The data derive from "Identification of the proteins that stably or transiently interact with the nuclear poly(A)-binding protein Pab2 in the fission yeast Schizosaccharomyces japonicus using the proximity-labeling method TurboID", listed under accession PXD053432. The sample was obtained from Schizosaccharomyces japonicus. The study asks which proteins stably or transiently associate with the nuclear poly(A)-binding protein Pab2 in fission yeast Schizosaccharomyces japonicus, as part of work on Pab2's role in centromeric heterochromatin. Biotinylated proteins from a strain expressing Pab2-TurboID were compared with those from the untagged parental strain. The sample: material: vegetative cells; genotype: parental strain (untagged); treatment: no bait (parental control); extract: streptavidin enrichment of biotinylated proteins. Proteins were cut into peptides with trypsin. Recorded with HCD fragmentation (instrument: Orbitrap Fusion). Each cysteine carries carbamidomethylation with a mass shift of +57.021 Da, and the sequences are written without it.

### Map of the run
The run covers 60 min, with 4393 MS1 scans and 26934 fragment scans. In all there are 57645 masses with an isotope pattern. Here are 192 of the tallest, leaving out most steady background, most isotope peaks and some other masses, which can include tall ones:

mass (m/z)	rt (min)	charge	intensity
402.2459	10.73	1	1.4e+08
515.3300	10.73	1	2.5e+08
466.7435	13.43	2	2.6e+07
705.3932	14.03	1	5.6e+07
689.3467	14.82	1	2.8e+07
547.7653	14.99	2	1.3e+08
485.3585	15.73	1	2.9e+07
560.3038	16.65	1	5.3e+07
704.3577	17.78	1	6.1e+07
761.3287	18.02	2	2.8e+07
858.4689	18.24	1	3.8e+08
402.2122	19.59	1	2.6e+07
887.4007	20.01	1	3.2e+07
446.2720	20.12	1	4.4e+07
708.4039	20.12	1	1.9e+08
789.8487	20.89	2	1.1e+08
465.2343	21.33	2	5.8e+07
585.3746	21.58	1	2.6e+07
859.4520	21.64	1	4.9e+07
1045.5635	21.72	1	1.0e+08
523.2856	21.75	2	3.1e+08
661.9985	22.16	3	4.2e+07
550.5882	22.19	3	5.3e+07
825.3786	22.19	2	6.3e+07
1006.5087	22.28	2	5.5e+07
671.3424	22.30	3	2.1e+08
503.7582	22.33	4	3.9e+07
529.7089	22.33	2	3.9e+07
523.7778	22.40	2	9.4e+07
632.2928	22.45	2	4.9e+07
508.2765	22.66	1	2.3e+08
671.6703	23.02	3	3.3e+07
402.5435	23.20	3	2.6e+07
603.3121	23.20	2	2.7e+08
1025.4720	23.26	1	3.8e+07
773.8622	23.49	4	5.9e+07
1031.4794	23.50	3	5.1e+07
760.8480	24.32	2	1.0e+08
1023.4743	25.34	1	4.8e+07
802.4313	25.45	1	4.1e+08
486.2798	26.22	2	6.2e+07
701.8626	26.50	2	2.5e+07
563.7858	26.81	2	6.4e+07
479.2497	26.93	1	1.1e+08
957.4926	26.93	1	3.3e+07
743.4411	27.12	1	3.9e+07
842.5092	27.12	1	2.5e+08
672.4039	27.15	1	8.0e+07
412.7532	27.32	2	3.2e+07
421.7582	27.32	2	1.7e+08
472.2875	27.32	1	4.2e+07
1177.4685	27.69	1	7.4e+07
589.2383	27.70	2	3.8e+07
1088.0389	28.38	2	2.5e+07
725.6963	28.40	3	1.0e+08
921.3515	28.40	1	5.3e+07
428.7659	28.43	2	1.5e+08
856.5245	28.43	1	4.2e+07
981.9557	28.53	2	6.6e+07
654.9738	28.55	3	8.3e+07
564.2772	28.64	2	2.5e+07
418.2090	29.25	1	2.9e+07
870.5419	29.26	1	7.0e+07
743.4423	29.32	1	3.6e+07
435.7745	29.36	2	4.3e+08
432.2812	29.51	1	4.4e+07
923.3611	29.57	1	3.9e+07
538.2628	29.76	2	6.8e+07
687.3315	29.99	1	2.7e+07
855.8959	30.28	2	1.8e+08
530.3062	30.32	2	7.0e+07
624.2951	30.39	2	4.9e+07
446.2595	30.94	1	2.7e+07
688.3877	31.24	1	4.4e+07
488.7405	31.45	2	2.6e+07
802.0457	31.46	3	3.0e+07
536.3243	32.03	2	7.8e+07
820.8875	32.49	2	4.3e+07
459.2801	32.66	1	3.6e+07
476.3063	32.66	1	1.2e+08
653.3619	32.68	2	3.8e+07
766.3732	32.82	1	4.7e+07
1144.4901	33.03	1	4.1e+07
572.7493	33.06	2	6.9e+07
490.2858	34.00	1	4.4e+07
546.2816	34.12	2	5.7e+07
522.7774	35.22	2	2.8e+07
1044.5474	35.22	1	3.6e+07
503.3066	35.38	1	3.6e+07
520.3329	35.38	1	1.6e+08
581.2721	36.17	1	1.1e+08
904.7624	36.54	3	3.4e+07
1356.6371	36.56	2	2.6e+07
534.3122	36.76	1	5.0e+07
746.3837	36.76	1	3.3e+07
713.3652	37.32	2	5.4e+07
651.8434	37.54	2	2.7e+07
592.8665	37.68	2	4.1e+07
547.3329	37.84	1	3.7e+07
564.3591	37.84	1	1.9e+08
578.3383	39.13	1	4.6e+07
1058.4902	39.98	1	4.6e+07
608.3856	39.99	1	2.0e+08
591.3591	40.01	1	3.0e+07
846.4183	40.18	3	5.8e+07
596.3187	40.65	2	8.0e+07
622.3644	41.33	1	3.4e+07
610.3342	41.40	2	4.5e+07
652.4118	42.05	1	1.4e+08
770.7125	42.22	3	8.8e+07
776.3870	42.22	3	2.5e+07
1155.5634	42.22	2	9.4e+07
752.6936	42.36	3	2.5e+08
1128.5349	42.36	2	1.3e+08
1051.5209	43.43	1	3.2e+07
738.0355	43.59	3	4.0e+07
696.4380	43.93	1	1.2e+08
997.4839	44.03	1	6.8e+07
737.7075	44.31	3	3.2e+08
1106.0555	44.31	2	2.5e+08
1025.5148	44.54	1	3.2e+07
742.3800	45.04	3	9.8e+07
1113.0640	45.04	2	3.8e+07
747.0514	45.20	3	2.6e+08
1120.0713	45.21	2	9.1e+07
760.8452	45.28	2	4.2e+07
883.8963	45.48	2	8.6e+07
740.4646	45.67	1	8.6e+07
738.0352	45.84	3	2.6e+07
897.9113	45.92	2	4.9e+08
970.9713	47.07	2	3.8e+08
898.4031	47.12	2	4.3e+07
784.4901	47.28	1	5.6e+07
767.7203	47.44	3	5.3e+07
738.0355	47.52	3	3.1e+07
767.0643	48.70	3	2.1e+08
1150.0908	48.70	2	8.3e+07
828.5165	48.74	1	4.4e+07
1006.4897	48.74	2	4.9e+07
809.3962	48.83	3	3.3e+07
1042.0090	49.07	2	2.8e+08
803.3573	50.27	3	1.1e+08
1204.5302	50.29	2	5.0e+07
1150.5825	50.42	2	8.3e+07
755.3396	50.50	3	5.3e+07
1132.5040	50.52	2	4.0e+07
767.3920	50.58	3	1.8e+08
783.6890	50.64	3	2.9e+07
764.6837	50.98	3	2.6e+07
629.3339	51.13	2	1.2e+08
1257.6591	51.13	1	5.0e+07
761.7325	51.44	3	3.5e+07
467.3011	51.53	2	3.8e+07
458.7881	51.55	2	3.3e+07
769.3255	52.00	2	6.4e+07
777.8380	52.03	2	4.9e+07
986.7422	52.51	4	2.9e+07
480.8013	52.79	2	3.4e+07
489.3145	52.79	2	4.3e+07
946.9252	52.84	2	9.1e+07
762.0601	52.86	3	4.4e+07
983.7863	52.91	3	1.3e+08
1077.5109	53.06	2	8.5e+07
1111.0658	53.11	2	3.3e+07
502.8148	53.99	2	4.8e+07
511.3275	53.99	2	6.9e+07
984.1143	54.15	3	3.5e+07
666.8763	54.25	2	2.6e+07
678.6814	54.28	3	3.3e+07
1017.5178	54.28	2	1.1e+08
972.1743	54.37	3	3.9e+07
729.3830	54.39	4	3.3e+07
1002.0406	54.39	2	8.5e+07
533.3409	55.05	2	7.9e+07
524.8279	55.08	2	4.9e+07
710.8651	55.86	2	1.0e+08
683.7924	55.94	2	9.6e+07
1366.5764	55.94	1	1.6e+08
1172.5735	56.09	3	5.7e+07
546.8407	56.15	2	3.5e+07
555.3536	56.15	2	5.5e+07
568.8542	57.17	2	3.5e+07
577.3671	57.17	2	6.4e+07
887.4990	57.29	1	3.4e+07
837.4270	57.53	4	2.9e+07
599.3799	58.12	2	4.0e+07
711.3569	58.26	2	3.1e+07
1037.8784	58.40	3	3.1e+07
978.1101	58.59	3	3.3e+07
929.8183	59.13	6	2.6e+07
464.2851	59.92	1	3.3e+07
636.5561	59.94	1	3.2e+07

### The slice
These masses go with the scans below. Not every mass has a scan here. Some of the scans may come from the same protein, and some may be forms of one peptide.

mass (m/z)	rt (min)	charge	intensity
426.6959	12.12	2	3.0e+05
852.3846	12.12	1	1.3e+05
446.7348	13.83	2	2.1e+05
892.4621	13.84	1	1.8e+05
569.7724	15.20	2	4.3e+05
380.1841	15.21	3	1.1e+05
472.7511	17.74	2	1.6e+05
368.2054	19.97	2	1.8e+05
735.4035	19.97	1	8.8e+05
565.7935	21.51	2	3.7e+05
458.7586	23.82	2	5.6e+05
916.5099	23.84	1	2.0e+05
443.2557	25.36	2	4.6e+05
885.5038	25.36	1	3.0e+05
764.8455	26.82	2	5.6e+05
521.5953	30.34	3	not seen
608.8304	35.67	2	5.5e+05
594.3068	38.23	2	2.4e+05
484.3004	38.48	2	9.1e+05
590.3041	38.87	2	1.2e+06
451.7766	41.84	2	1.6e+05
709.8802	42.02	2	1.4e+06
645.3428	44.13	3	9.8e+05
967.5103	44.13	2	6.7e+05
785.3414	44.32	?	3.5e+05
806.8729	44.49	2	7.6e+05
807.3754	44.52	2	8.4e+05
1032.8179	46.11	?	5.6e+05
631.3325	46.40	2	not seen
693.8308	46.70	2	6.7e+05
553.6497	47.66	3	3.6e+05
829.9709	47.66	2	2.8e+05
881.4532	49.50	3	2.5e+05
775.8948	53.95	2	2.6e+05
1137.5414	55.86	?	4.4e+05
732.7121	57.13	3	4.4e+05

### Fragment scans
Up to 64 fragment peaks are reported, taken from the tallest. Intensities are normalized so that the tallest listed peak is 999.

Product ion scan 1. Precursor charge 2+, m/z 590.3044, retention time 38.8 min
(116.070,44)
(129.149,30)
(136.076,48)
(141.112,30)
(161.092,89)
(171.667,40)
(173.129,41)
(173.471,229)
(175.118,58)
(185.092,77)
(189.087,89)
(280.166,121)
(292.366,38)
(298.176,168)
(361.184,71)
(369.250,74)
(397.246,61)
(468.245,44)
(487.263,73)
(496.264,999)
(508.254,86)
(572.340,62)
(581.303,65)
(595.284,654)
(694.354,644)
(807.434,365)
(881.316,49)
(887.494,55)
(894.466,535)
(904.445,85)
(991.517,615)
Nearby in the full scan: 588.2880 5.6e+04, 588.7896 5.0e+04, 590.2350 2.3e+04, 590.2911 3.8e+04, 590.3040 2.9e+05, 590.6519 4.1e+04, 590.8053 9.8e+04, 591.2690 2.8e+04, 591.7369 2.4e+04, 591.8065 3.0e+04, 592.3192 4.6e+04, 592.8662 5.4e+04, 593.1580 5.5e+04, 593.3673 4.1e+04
Peptide call: STPSLVSFGER, secure, 99%
Interpreted peaks:
mz,ion
175.118,y1
361.184,y3
508.254,y4
595.284,y5
694.354,y6
807.434,y7
894.466,y8
991.517,y9
496.264,y9 2+
189.087,b2
487.263,y9-H2O 2+
468.245,b5-H2O
161.092,a2
581.303,p-H2O 2+
185.092,int(PS)
280.166,int(PSL-H2O)
298.176,int(PSL)
397.246,int(PSLV)

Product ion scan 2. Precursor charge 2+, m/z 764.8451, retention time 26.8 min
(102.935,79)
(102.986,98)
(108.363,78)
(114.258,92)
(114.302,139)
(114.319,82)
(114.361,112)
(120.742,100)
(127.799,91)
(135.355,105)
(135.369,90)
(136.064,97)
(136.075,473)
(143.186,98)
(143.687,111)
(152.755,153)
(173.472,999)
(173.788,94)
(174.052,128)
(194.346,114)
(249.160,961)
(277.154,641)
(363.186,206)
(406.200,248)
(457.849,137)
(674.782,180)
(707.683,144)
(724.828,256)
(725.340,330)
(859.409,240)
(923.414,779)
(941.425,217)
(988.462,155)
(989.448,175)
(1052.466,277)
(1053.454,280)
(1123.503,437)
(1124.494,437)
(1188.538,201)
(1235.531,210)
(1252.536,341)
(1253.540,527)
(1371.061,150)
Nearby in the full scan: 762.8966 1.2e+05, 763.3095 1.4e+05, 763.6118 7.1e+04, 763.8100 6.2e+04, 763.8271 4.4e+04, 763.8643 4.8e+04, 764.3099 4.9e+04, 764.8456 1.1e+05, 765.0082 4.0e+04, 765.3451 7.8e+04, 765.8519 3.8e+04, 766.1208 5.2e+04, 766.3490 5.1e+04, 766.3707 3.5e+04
Peptide call: YLEAEGNM[Oxidation]IETDK, probable, 90%
Interpreted peaks:
mz,ion
363.186,y3
923.414,y8
1052.466,y9
1123.503,y10
1252.536,y11
277.154,b2
406.200,b3
988.462,y9-CH4SO
1188.538,y11-CH4SO
1235.531,y11-NH3
249.160,a2
136.075,imm Y

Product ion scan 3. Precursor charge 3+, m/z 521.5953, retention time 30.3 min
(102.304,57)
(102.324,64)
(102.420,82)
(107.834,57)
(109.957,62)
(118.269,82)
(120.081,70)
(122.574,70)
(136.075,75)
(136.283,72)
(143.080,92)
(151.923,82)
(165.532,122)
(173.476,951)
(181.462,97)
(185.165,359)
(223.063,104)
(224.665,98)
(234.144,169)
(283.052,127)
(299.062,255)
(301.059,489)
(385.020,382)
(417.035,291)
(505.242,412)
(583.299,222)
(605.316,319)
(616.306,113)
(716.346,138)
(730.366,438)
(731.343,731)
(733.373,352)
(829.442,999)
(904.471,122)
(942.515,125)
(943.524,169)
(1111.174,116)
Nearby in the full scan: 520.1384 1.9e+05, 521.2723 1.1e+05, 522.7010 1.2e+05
Peptide call: KFNDPEVQEIESK, probable, 90%
Interpreted peaks:
mz,ion
234.144,y2
605.316,y5
733.373,y6
505.242,b4
731.343,b6
716.346,y6-NH3
120.081,imm F

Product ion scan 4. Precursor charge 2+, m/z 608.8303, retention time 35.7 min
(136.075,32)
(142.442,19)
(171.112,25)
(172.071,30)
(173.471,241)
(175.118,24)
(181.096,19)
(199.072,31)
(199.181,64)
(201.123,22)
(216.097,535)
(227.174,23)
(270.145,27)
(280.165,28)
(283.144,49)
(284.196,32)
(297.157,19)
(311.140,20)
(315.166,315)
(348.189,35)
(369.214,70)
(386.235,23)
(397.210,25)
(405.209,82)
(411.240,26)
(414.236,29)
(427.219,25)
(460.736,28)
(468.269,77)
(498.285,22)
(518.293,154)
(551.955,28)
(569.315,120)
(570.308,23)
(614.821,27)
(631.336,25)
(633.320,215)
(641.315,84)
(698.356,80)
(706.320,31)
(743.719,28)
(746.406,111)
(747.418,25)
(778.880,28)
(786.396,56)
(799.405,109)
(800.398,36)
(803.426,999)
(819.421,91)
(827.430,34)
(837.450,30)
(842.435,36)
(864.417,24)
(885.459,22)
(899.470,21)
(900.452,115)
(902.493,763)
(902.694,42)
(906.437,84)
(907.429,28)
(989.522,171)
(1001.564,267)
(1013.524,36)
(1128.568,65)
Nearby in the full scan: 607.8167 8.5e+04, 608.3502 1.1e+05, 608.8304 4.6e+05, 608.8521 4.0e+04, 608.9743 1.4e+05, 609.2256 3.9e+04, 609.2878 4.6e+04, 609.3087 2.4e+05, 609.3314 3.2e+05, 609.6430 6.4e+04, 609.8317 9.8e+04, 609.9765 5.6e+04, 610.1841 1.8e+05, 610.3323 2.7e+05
Peptide call: TNVVGIDLGNSK, secure, 99%
Interpreted peaks:
mz,ion
348.189,y3
405.209,y4
518.293,y5
633.320,y6
746.406,y7
803.426,y8
902.493,y9
1001.564,y10
216.097,b2
315.166,b3
414.236,b4
786.396,y8-NH3
885.459,y9-NH3
199.072,b2-NH3
297.157,b3-H2O
397.210,b4-NH3
171.112,int(GI)
Another precursor seems to contribute: GNPTVEVDLTTETGVHR (3+), giving b2 172.071, y1 175.118, y4 468.269, y5 569.315, y6 698.356, y7 799.405, y8 900.452, y10 1128.568

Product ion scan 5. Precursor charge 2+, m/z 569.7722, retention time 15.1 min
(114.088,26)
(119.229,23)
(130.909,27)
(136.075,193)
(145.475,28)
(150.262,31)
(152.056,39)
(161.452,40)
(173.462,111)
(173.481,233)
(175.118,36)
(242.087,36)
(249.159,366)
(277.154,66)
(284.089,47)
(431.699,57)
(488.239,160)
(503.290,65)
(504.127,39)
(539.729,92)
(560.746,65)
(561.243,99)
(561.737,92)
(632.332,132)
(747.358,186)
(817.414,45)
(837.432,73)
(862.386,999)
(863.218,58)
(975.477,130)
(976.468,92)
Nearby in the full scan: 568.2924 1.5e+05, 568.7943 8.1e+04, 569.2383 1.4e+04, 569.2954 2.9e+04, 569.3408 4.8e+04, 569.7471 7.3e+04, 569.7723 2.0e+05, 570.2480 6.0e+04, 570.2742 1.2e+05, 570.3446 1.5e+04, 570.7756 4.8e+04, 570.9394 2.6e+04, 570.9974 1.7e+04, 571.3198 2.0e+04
Peptide call: YLDDEEAKR, secure, 99%
Interpreted peaks:
mz,ion
175.118,y1
503.290,y4
632.332,y5
747.358,y6
862.386,y7
431.699,y7 2+
975.477,y8
488.239,y8 2+
277.154,b2
249.159,a2
136.075,imm Y

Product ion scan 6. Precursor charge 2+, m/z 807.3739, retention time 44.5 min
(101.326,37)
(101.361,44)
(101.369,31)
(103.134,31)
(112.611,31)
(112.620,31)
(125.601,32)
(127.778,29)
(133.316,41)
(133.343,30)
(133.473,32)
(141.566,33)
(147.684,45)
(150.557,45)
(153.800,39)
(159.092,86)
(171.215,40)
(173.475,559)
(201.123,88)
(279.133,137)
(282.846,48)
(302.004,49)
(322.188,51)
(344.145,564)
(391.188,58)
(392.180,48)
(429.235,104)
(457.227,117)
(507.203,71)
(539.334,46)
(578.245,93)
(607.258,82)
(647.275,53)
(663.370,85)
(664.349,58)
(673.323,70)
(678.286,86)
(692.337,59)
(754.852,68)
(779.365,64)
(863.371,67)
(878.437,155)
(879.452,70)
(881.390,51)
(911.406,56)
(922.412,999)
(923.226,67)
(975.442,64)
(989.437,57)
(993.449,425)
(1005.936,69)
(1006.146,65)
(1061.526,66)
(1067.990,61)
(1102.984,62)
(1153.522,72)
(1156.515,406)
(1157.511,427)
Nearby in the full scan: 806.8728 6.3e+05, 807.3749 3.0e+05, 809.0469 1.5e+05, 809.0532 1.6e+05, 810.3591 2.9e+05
Peptide call: LDDIYAPFASEDEK via the M+1 peak, secure, 99%
Interpreted peaks:
mz,ion
607.258,y5
678.286,y6
922.412,y8
993.449,y9
1156.515,y10
344.145,b3
457.227,b4
975.442,y9-H2O
673.323,b6-H2O
201.123,a2
429.235,a4
392.180,int(DIY)
507.203,int(DDIY)
1157.511,y10 isotope

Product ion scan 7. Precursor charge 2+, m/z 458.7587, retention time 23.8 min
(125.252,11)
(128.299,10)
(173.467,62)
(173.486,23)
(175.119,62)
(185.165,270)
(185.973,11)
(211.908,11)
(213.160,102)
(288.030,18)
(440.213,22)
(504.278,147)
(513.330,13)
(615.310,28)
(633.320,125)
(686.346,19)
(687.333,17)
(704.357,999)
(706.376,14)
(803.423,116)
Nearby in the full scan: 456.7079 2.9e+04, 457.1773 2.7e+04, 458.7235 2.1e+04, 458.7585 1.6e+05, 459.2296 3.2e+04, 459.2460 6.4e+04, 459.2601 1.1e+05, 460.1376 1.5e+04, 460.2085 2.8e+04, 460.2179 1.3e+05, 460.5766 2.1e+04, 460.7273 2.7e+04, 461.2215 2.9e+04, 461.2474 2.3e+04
Peptide call: LVAETLDR, secure, 99%
Interpreted peaks:
mz,ion
175.119,y1
504.278,y4
633.320,y5
704.357,y6
803.423,y7
213.160,b2
615.310,y5-H2O
686.346,y6-H2O
687.333,y6-NH3
185.165,a2

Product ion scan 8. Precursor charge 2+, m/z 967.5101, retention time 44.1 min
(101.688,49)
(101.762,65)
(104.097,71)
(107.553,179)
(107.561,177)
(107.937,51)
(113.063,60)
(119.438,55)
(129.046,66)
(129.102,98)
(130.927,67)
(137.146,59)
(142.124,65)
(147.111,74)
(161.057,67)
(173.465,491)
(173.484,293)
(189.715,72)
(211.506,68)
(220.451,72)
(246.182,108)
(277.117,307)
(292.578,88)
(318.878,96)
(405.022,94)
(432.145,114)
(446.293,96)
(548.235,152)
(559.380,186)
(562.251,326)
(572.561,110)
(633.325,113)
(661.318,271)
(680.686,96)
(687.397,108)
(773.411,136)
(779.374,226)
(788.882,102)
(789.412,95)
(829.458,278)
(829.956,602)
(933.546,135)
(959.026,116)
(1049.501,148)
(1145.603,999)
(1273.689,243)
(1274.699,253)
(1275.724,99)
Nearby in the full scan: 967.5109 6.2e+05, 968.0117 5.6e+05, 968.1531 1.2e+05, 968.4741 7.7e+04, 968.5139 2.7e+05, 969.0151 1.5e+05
Peptide call: FEIGDVKPTESGDLSIVK, probable, 90%
Interpreted peaks:
mz,ion
147.111,y1
246.182,y2
446.293,y4
559.380,y5
1145.603,y11
1273.689,y12
829.458,y16 2+
277.117,b2
562.251,b5
661.318,b6
789.412,b7
129.102,y1-H2O
779.374,b15-H2O 2+
633.325,a6
1274.699,y12 isotope

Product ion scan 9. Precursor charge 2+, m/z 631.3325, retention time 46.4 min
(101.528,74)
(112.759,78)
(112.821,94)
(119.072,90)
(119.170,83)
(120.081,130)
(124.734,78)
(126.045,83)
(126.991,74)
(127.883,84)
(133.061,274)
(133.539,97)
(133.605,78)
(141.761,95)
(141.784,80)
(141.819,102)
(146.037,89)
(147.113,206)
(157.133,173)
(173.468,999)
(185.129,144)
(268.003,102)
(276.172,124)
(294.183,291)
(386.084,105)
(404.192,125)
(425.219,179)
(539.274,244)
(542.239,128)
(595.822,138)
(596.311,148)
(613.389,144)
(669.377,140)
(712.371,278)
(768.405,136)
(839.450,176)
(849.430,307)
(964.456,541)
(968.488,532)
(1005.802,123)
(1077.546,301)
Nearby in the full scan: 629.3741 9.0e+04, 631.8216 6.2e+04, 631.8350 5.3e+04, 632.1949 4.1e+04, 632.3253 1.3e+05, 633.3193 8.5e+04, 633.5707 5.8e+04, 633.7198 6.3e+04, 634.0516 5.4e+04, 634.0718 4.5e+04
Peptide call: ALIDHFAAEFK, secure, 99%
Interpreted peaks:
mz,ion
147.113,y1
294.183,y2
712.371,y6
849.430,y7
425.219,y7 2+
964.456,y8
1077.546,y9
539.274,y9 2+
595.822,y10 2+
185.129,b2
768.405,b7
839.450,b8
968.488,b9
276.172,y2-H2O
157.133,a2
120.081,imm F

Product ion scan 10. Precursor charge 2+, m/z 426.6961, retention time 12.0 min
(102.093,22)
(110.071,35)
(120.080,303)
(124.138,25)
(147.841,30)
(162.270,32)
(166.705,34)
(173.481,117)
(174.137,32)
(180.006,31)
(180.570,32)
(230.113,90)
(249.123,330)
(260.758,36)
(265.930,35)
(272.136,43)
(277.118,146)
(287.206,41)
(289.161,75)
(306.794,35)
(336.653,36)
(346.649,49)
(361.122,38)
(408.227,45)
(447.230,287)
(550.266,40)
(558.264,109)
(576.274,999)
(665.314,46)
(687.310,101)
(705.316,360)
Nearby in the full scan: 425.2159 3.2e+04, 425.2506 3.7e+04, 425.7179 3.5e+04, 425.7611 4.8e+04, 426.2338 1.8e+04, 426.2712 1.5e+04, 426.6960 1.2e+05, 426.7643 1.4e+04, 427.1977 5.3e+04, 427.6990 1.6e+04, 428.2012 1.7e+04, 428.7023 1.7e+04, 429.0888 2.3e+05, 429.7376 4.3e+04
Peptide call: FEEGTGGR, secure, 99%
Interpreted peaks:
mz,ion
289.161,y3
447.230,y5
576.274,y6
705.316,y7
277.118,b2
272.136,y3-NH3
558.264,y6-H2O
687.310,y7-H2O
249.123,a2
120.080,imm F

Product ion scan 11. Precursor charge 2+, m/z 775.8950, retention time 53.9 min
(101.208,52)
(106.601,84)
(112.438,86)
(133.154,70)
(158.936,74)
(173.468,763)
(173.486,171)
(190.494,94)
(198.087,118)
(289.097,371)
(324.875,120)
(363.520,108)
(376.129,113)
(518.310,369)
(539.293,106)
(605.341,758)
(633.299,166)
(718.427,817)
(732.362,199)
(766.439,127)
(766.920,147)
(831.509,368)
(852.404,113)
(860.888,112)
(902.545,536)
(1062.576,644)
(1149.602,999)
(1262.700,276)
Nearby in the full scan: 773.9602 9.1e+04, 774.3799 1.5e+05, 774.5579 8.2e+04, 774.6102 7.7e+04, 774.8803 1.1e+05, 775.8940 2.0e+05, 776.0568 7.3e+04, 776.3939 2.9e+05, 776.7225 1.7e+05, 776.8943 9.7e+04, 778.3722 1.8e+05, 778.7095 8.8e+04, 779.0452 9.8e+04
Peptide call: GCALSCAILSPVFR, secure, 99%
Interpreted peaks:
mz,ion
518.310,y4
605.341,y5
718.427,y6
831.509,y7
902.545,y8
1062.576,y9
1149.602,y10
1262.700,y11
289.097,b3

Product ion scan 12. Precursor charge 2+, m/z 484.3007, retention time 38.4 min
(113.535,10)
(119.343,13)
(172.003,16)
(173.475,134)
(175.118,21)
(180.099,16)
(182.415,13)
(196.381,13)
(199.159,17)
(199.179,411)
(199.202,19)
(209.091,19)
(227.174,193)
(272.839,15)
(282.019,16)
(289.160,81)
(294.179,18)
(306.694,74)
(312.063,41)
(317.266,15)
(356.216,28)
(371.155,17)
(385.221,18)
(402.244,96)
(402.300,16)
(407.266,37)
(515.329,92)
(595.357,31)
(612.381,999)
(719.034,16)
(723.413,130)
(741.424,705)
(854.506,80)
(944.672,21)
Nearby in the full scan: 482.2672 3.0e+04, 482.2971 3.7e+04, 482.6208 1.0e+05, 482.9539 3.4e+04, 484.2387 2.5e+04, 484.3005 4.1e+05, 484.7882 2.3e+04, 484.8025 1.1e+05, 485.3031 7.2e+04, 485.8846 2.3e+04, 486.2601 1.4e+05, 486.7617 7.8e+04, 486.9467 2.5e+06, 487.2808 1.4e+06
Peptide call: LIEPLLNR, secure, 99%
Interpreted peaks:
mz,ion
175.118,y1
289.160,y2
402.244,y3
515.329,y4
612.381,y5
306.694,y5 2+
741.424,y6
854.506,y7
227.174,b2
356.216,b3
385.221,y3-NH3
595.357,y5-NH3
723.413,y6-H2O
199.179,a2

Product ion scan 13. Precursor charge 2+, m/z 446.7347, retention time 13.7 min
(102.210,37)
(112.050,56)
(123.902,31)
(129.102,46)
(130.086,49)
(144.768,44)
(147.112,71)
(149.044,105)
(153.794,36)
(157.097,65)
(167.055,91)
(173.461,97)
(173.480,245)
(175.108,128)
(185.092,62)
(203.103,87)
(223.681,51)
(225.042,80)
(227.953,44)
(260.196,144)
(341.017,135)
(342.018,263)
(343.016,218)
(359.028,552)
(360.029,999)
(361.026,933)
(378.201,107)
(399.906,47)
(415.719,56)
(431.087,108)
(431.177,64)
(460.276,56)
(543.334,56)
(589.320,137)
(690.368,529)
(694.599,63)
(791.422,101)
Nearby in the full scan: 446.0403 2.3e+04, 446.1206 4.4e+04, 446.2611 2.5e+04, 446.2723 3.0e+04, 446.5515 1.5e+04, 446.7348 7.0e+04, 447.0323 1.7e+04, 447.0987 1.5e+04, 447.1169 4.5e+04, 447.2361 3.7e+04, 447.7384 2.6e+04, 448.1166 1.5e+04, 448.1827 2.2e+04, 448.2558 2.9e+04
Peptide call: TTTEAELK, secure, 98%
Interpreted peaks:
mz,ion
147.112,y1
260.196,y2
460.276,y4
589.320,y5
690.368,y6
791.422,y7
203.103,b2
129.102,y1-H2O
130.086,y1-NH3
185.092,b2-H2O
175.108,a2
431.177,int(TEAE)

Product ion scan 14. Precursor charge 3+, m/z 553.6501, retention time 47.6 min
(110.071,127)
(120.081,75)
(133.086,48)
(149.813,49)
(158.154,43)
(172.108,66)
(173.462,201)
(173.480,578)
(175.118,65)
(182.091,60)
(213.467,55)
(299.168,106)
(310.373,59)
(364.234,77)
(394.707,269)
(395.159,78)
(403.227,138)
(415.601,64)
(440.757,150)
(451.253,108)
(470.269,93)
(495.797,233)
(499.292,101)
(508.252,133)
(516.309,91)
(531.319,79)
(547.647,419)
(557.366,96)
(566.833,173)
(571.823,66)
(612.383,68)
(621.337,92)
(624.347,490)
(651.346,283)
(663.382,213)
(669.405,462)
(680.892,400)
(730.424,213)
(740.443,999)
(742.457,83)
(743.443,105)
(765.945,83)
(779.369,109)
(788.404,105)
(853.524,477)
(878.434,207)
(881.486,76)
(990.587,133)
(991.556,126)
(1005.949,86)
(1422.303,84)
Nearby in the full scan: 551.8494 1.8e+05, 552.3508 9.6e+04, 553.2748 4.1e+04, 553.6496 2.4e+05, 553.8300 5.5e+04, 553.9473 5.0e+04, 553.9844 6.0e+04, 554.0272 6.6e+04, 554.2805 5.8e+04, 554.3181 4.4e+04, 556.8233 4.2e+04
Peptide call: QAVLDAAHIAGLNPLR, secure, 99%
Interpreted peaks:
mz,ion
175.118,y1
612.383,y5
669.405,y6
740.443,y7
853.524,y8
990.587,y9
495.797,y9 2+
531.319,y10 2+
566.833,y11 2+
624.347,y12 2+
680.892,y13 2+
730.424,y14 2+
765.945,y15 2+
182.091,b2-H2O
651.346,b7-H2O
788.404,b8-H2O
394.707,b8-H2O 2+
451.253,b9-H2O 2+
571.823,b12-H2O 2+
172.108,a2
547.647,p-H2O 3+
110.071,imm H

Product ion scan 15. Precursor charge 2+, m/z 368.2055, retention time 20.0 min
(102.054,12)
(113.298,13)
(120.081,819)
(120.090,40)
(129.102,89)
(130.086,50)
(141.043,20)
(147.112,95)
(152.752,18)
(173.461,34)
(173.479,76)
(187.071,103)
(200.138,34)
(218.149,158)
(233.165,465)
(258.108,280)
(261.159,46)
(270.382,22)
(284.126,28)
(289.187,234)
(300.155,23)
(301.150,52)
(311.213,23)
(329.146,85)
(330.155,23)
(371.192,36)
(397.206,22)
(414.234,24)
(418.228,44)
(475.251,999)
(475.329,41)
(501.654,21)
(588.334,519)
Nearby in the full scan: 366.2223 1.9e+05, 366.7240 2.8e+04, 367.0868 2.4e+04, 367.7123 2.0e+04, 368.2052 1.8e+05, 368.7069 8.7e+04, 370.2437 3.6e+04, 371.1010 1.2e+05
Peptide call: FLGEAAK, secure, 99%
Interpreted peaks:
mz,ion
147.112,y1
218.149,y2
289.187,y3
418.228,y4
475.251,y5
588.334,y6
261.159,b2
129.102,y1-H2O
130.086,y1-NH3
200.138,y2-H2O
233.165,a2
187.071,int(GE)
258.108,int(GEA)
300.155,int(LGE)
329.146,int(GEAA)
371.192,int(LGEA)
102.054,imm E
120.081,imm F

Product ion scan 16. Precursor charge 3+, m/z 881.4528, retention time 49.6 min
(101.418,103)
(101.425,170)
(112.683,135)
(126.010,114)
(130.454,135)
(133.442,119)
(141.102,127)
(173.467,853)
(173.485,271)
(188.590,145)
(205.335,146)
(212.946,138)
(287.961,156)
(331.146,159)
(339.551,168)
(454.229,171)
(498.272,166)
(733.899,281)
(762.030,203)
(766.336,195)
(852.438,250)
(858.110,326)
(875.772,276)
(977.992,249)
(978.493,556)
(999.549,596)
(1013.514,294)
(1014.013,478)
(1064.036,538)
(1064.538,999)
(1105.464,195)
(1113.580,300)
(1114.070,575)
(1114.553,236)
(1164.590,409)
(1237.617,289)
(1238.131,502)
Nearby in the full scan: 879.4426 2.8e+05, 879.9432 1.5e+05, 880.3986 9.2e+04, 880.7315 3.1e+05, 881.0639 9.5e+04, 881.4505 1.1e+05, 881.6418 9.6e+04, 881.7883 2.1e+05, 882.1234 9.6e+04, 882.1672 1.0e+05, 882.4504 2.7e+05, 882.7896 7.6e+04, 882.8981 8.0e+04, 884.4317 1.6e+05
Peptide call: APFTVTATYSHPEQLPGNITAELGK, probable, 90%
Interpreted peaks:
mz,ion
999.549,y10
733.899,y14 2+
977.992,y18 2+
1013.514,y19 2+
1064.036,y20 2+
1113.580,y21 2+
1237.617,y23 2+
498.272,b5-H2O
141.102,a2
875.772,p-NH3 3+
978.493,y18 2+ isotope
1014.013,y19 2+ isotope
1064.538,y20 2+ isotope

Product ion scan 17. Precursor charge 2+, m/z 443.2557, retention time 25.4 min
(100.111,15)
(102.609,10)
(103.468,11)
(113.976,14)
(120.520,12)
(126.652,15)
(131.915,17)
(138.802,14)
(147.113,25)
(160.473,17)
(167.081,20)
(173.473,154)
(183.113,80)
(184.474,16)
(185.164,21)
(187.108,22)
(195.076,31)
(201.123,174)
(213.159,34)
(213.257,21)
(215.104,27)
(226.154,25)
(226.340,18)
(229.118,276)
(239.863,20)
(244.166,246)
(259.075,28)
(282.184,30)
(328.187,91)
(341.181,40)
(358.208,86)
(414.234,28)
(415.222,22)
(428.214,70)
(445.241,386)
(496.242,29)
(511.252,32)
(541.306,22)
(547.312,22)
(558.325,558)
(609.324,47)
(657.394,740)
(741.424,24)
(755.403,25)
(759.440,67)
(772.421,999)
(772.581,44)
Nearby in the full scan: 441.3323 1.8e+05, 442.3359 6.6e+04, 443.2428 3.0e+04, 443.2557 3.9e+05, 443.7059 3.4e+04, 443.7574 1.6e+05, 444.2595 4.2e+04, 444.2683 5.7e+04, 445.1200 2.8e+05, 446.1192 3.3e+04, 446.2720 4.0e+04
Peptide call: IDVLSNPK, secure, 99%
Interpreted peaks:
mz,ion
147.113,y1
244.166,y2
358.208,y3
445.241,y4
558.325,y5
657.394,y6
772.421,y7
229.118,b2
328.187,b3
226.154,y2-H2O
341.181,y3-NH3
428.214,y4-NH3
201.123,a2
185.164,int(VL-CO)
187.108,int(DV-CO)
213.159,int(VL)
215.104,int(DV)
414.234,int(VLSN)
415.222,int(DVLS)

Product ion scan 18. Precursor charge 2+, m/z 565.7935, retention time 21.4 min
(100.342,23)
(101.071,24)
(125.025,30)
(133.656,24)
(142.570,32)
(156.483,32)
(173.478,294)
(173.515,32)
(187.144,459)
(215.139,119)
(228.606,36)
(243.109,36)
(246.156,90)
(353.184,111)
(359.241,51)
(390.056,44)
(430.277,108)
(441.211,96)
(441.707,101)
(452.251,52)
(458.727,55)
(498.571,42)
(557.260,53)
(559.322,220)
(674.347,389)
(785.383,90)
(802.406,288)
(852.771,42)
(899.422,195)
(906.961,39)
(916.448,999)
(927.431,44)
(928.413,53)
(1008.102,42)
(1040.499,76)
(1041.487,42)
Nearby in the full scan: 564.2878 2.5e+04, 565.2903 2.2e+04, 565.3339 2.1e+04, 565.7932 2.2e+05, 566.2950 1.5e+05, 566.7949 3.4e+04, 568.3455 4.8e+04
Peptide call: TLNQDEAIAR, secure, 99%
Interpreted peaks:
mz,ion
246.156,y2
359.241,y3
430.277,y4
559.322,y5
674.347,y6
802.406,y7
916.448,y8
458.727,y8 2+
215.139,b2
785.383,y7-NH3
899.422,y8-NH3
187.144,a2
243.109,int(NQ)
101.071,imm Q

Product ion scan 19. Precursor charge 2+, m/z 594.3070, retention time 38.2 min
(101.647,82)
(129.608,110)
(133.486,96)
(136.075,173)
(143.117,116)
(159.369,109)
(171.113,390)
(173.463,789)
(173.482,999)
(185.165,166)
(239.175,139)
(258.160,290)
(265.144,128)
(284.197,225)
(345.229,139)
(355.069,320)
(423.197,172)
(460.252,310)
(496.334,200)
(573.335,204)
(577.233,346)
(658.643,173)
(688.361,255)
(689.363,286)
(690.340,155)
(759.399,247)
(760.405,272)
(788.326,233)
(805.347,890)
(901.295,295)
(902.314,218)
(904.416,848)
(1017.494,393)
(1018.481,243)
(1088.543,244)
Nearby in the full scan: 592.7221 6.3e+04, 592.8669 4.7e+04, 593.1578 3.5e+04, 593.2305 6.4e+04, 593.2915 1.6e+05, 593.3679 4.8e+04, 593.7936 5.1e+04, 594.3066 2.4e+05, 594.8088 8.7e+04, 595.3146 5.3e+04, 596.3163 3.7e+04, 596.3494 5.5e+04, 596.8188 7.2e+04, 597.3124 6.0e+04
Peptide call: VAIVDIGHSNY, secure, 99%
Interpreted peaks:
mz,ion
577.233,y5
805.347,y7
904.416,y8
1017.494,y9
1088.543,y10
171.113,b2
284.197,b3
788.326,y7-NH3
143.117,a2
423.197,int(DIGH)
136.075,imm Y

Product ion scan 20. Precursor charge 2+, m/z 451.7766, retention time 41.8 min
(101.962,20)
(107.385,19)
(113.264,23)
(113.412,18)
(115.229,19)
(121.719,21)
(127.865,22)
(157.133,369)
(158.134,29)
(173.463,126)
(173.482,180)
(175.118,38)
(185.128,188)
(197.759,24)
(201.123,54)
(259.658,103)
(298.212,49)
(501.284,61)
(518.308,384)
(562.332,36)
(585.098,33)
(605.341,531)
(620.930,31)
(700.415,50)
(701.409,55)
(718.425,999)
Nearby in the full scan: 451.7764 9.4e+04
Compared with scan 11, the neutral mass is about 648.24 Da lighter. The peaks in common include that scan's y4, y5 and y6.
Peptide call: AILSPVFR, secure, 98%
Interpreted peaks:
mz,ion
175.118,y1
518.308,y4
259.658,y4 2+
605.341,y5
718.425,y6
185.128,b2
298.212,b3
501.284,y4-NH3
700.415,y6-H2O
157.133,a2
201.123,int(LS)
158.134,a2 isotope

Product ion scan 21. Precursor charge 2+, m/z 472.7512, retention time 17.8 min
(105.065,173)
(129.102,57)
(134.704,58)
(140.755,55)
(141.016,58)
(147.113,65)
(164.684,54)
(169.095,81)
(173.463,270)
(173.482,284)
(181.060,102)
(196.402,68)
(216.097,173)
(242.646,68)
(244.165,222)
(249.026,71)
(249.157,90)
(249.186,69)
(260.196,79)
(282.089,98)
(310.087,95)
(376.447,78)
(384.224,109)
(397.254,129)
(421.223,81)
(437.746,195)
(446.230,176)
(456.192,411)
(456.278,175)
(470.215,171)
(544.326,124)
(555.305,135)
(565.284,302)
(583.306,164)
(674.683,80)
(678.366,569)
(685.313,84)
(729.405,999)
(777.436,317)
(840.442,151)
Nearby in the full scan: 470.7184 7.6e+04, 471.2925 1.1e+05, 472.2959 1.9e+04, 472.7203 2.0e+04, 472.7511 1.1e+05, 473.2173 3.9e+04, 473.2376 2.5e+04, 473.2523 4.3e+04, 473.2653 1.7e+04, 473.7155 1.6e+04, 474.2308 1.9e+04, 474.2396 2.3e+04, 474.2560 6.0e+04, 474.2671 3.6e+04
Peptide call: SQGQFHIK, secure, 98%
Interpreted peaks:
mz,ion
147.113,y1
260.196,y2
397.254,y3
544.326,y4
729.405,y6
216.097,b2
685.313,b6
129.102,y1-H2O
840.442,y7-NH3
470.215,int(GQFH)

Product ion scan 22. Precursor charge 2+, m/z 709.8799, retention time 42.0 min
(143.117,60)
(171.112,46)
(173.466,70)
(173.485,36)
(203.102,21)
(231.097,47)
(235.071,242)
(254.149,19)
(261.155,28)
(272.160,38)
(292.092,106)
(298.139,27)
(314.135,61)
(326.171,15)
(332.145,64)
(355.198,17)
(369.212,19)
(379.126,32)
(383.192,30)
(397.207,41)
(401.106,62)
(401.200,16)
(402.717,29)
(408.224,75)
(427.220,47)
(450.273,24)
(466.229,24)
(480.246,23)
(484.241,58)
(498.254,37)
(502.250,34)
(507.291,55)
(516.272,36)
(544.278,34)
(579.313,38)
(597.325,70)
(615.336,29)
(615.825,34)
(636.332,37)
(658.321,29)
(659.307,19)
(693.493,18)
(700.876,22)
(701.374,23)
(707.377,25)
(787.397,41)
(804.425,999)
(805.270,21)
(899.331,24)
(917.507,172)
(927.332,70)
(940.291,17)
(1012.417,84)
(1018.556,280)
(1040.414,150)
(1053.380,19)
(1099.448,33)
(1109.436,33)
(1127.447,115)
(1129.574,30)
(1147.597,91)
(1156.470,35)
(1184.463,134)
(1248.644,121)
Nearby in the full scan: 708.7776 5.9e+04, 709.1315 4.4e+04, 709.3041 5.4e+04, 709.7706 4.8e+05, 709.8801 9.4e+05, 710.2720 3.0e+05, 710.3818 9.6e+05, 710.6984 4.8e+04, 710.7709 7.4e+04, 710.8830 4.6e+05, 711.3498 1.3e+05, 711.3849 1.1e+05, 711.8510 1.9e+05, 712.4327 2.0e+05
Peptide call: AVTETLPAEVFNK, secure, 99%
Interpreted peaks:
mz,ion
261.155,y2
408.224,y3
507.291,y4
636.332,y5
707.377,y6
804.425,y7
402.717,y7 2+
917.507,y8
1018.556,y9
1147.597,y10
1248.644,y11
171.112,b2
272.160,b3
401.200,b4
502.250,b5
615.336,b6
787.397,y7-NH3
615.825,y11-H2O 2+
254.149,b3-H2O
383.192,b4-H2O
484.241,b5-H2O
597.325,b6-H2O
143.117,a2
700.876,p-H2O 2+
203.102,int(TE-CO)
231.097,int(TE)
298.139,int(PAE)
314.135,int(TET-H2O)
332.145,int(TET)
397.207,int(PAEV)
544.278,int(PAEVF)
658.321,int(PAEVFN)
701.374,p-H2O 2+ isotope

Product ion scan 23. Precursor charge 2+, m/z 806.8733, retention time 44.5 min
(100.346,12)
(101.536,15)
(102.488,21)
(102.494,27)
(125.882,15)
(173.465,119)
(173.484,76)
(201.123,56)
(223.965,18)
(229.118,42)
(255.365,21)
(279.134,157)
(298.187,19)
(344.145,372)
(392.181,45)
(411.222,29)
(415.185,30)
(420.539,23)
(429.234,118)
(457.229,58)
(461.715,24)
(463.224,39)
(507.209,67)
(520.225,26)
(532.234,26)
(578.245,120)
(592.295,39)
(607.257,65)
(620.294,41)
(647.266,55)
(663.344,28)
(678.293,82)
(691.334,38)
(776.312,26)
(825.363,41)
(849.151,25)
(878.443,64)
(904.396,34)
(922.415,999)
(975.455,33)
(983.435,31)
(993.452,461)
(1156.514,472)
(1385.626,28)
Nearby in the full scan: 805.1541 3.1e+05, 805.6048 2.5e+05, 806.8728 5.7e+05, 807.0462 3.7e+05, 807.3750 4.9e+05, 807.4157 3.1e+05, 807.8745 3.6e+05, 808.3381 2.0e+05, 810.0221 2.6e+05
Peptide call: LDDIYAPFASEDEK, secure, 99%
Interpreted peaks:
mz,ion
520.225,y4
607.257,y5
678.293,y6
825.363,y7
922.415,y8
461.715,y8 2+
993.452,y9
1156.514,y10
229.118,b2
344.145,b3
457.229,b4
620.294,b5
691.334,b6
904.396,y8-H2O
201.123,a2
429.234,a4
592.295,a5
392.181,int(DIY)
507.209,int(DDIY)
647.266,int(PFASED)

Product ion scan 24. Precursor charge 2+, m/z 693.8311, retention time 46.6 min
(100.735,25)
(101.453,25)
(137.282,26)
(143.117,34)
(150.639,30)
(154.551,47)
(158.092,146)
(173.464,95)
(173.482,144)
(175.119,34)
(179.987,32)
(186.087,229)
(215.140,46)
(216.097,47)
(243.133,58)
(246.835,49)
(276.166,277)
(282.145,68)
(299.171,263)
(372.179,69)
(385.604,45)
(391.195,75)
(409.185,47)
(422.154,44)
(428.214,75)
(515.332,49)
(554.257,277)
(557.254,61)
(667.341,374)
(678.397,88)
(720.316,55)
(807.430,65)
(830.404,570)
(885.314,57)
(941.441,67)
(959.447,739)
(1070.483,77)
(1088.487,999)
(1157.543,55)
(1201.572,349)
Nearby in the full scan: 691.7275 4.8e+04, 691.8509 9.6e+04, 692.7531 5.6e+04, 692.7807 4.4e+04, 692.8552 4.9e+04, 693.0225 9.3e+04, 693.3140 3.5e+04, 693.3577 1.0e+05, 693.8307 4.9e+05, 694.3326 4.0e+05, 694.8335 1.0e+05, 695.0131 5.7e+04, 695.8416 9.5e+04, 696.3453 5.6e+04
Peptide call: NALEEYIYDTR, secure, 99%
Interpreted peaks:
mz,ion
175.119,y1
276.166,y2
391.195,y3
554.257,y4
667.341,y5
830.404,y6
959.447,y7
1088.487,y8
1201.572,y9
186.087,b2
299.171,b3
428.214,b4
557.254,b5
720.316,b6
941.441,y7-H2O
1070.483,y8-H2O
282.145,b3-NH3
158.092,a2
215.140,int(LE-CO)
243.133,int(LE)
372.179,int(LEE)
422.154,int(EEY)

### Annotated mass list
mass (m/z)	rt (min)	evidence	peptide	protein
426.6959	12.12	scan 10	FEEGTGGR	pss1
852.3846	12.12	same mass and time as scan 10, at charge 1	FEEGTGGR	pss1
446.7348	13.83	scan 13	TTTEAELK	pss1
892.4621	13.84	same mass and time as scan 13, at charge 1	TTTEAELK	pss1
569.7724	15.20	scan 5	YLDDEEAKR	pss1
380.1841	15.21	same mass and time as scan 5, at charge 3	YLDDEEAKR	pss1
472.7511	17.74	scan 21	SQGQFHIK	pss1
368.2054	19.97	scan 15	FLGEAAK	pss1
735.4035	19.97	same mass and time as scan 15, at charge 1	FLGEAAK	pss1
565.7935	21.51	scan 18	TLNQDEAIAR	pss1
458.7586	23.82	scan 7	LVAETLDR	pss1
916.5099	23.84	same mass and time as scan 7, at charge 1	LVAETLDR	pss1
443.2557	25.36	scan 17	IDVLSNPK	pss1
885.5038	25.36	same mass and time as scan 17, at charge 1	IDVLSNPK	pss1
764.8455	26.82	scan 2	YLEAEGNM[Oxidation]IETDK	pss1
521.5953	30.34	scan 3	KFNDPEVQEIESK	pss1
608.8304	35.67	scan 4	TNVVGIDLGNSK	pss1
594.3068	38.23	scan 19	VAIVDIGHSNY	pss1
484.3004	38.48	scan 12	LIEPLLNR	pss1
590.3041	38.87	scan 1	STPSLVSFGER	pss1
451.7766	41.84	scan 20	AILSPVFR	pss1
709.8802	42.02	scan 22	AVTETLPAEVFNK	pss1
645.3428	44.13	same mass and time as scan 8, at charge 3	FEIGDVKPTESGDLSIVK	pss1
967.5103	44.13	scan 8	FEIGDVKPTESGDLSIVK	pss1
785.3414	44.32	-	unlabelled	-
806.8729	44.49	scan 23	LDDIYAPFASEDEK	pss1
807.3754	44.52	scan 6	LDDIYAPFASEDEK via the M+1 peak	pss1
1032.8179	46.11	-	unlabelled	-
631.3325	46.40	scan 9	ALIDHFAAEFK	pss1
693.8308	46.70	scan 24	NALEEYIYDTR	pss1
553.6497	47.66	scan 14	QAVLDAAHIAGLNPLR	pss1
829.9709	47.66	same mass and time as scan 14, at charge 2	QAVLDAAHIAGLNPLR	pss1
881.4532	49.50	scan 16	APFTVTATYSHPEQLPGNITAELGK	pss1
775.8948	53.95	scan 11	GCALSCAILSPVFR	pss1
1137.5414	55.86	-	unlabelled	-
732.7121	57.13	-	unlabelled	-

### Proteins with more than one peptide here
- Scans 1, 2, 3, 4, 5, 6, 7, 8, 9, 10, 11, 12, 13, 14, 15, 16, 17, 18, 19, 20, 21, 22, 23 and 24: 23 peptides of Heat shock protein Pss1 (pss1, B6K708). These scans cover residues 5-16, 38-48, 51-57, 78-90, 131-138, 158-173, 201-211, 219-226, 242-252, 257-264, 311-318, 367-390, 442-484, 546-579, 581-591, 594-607, 651-659 and 696-703 of its 727 residues.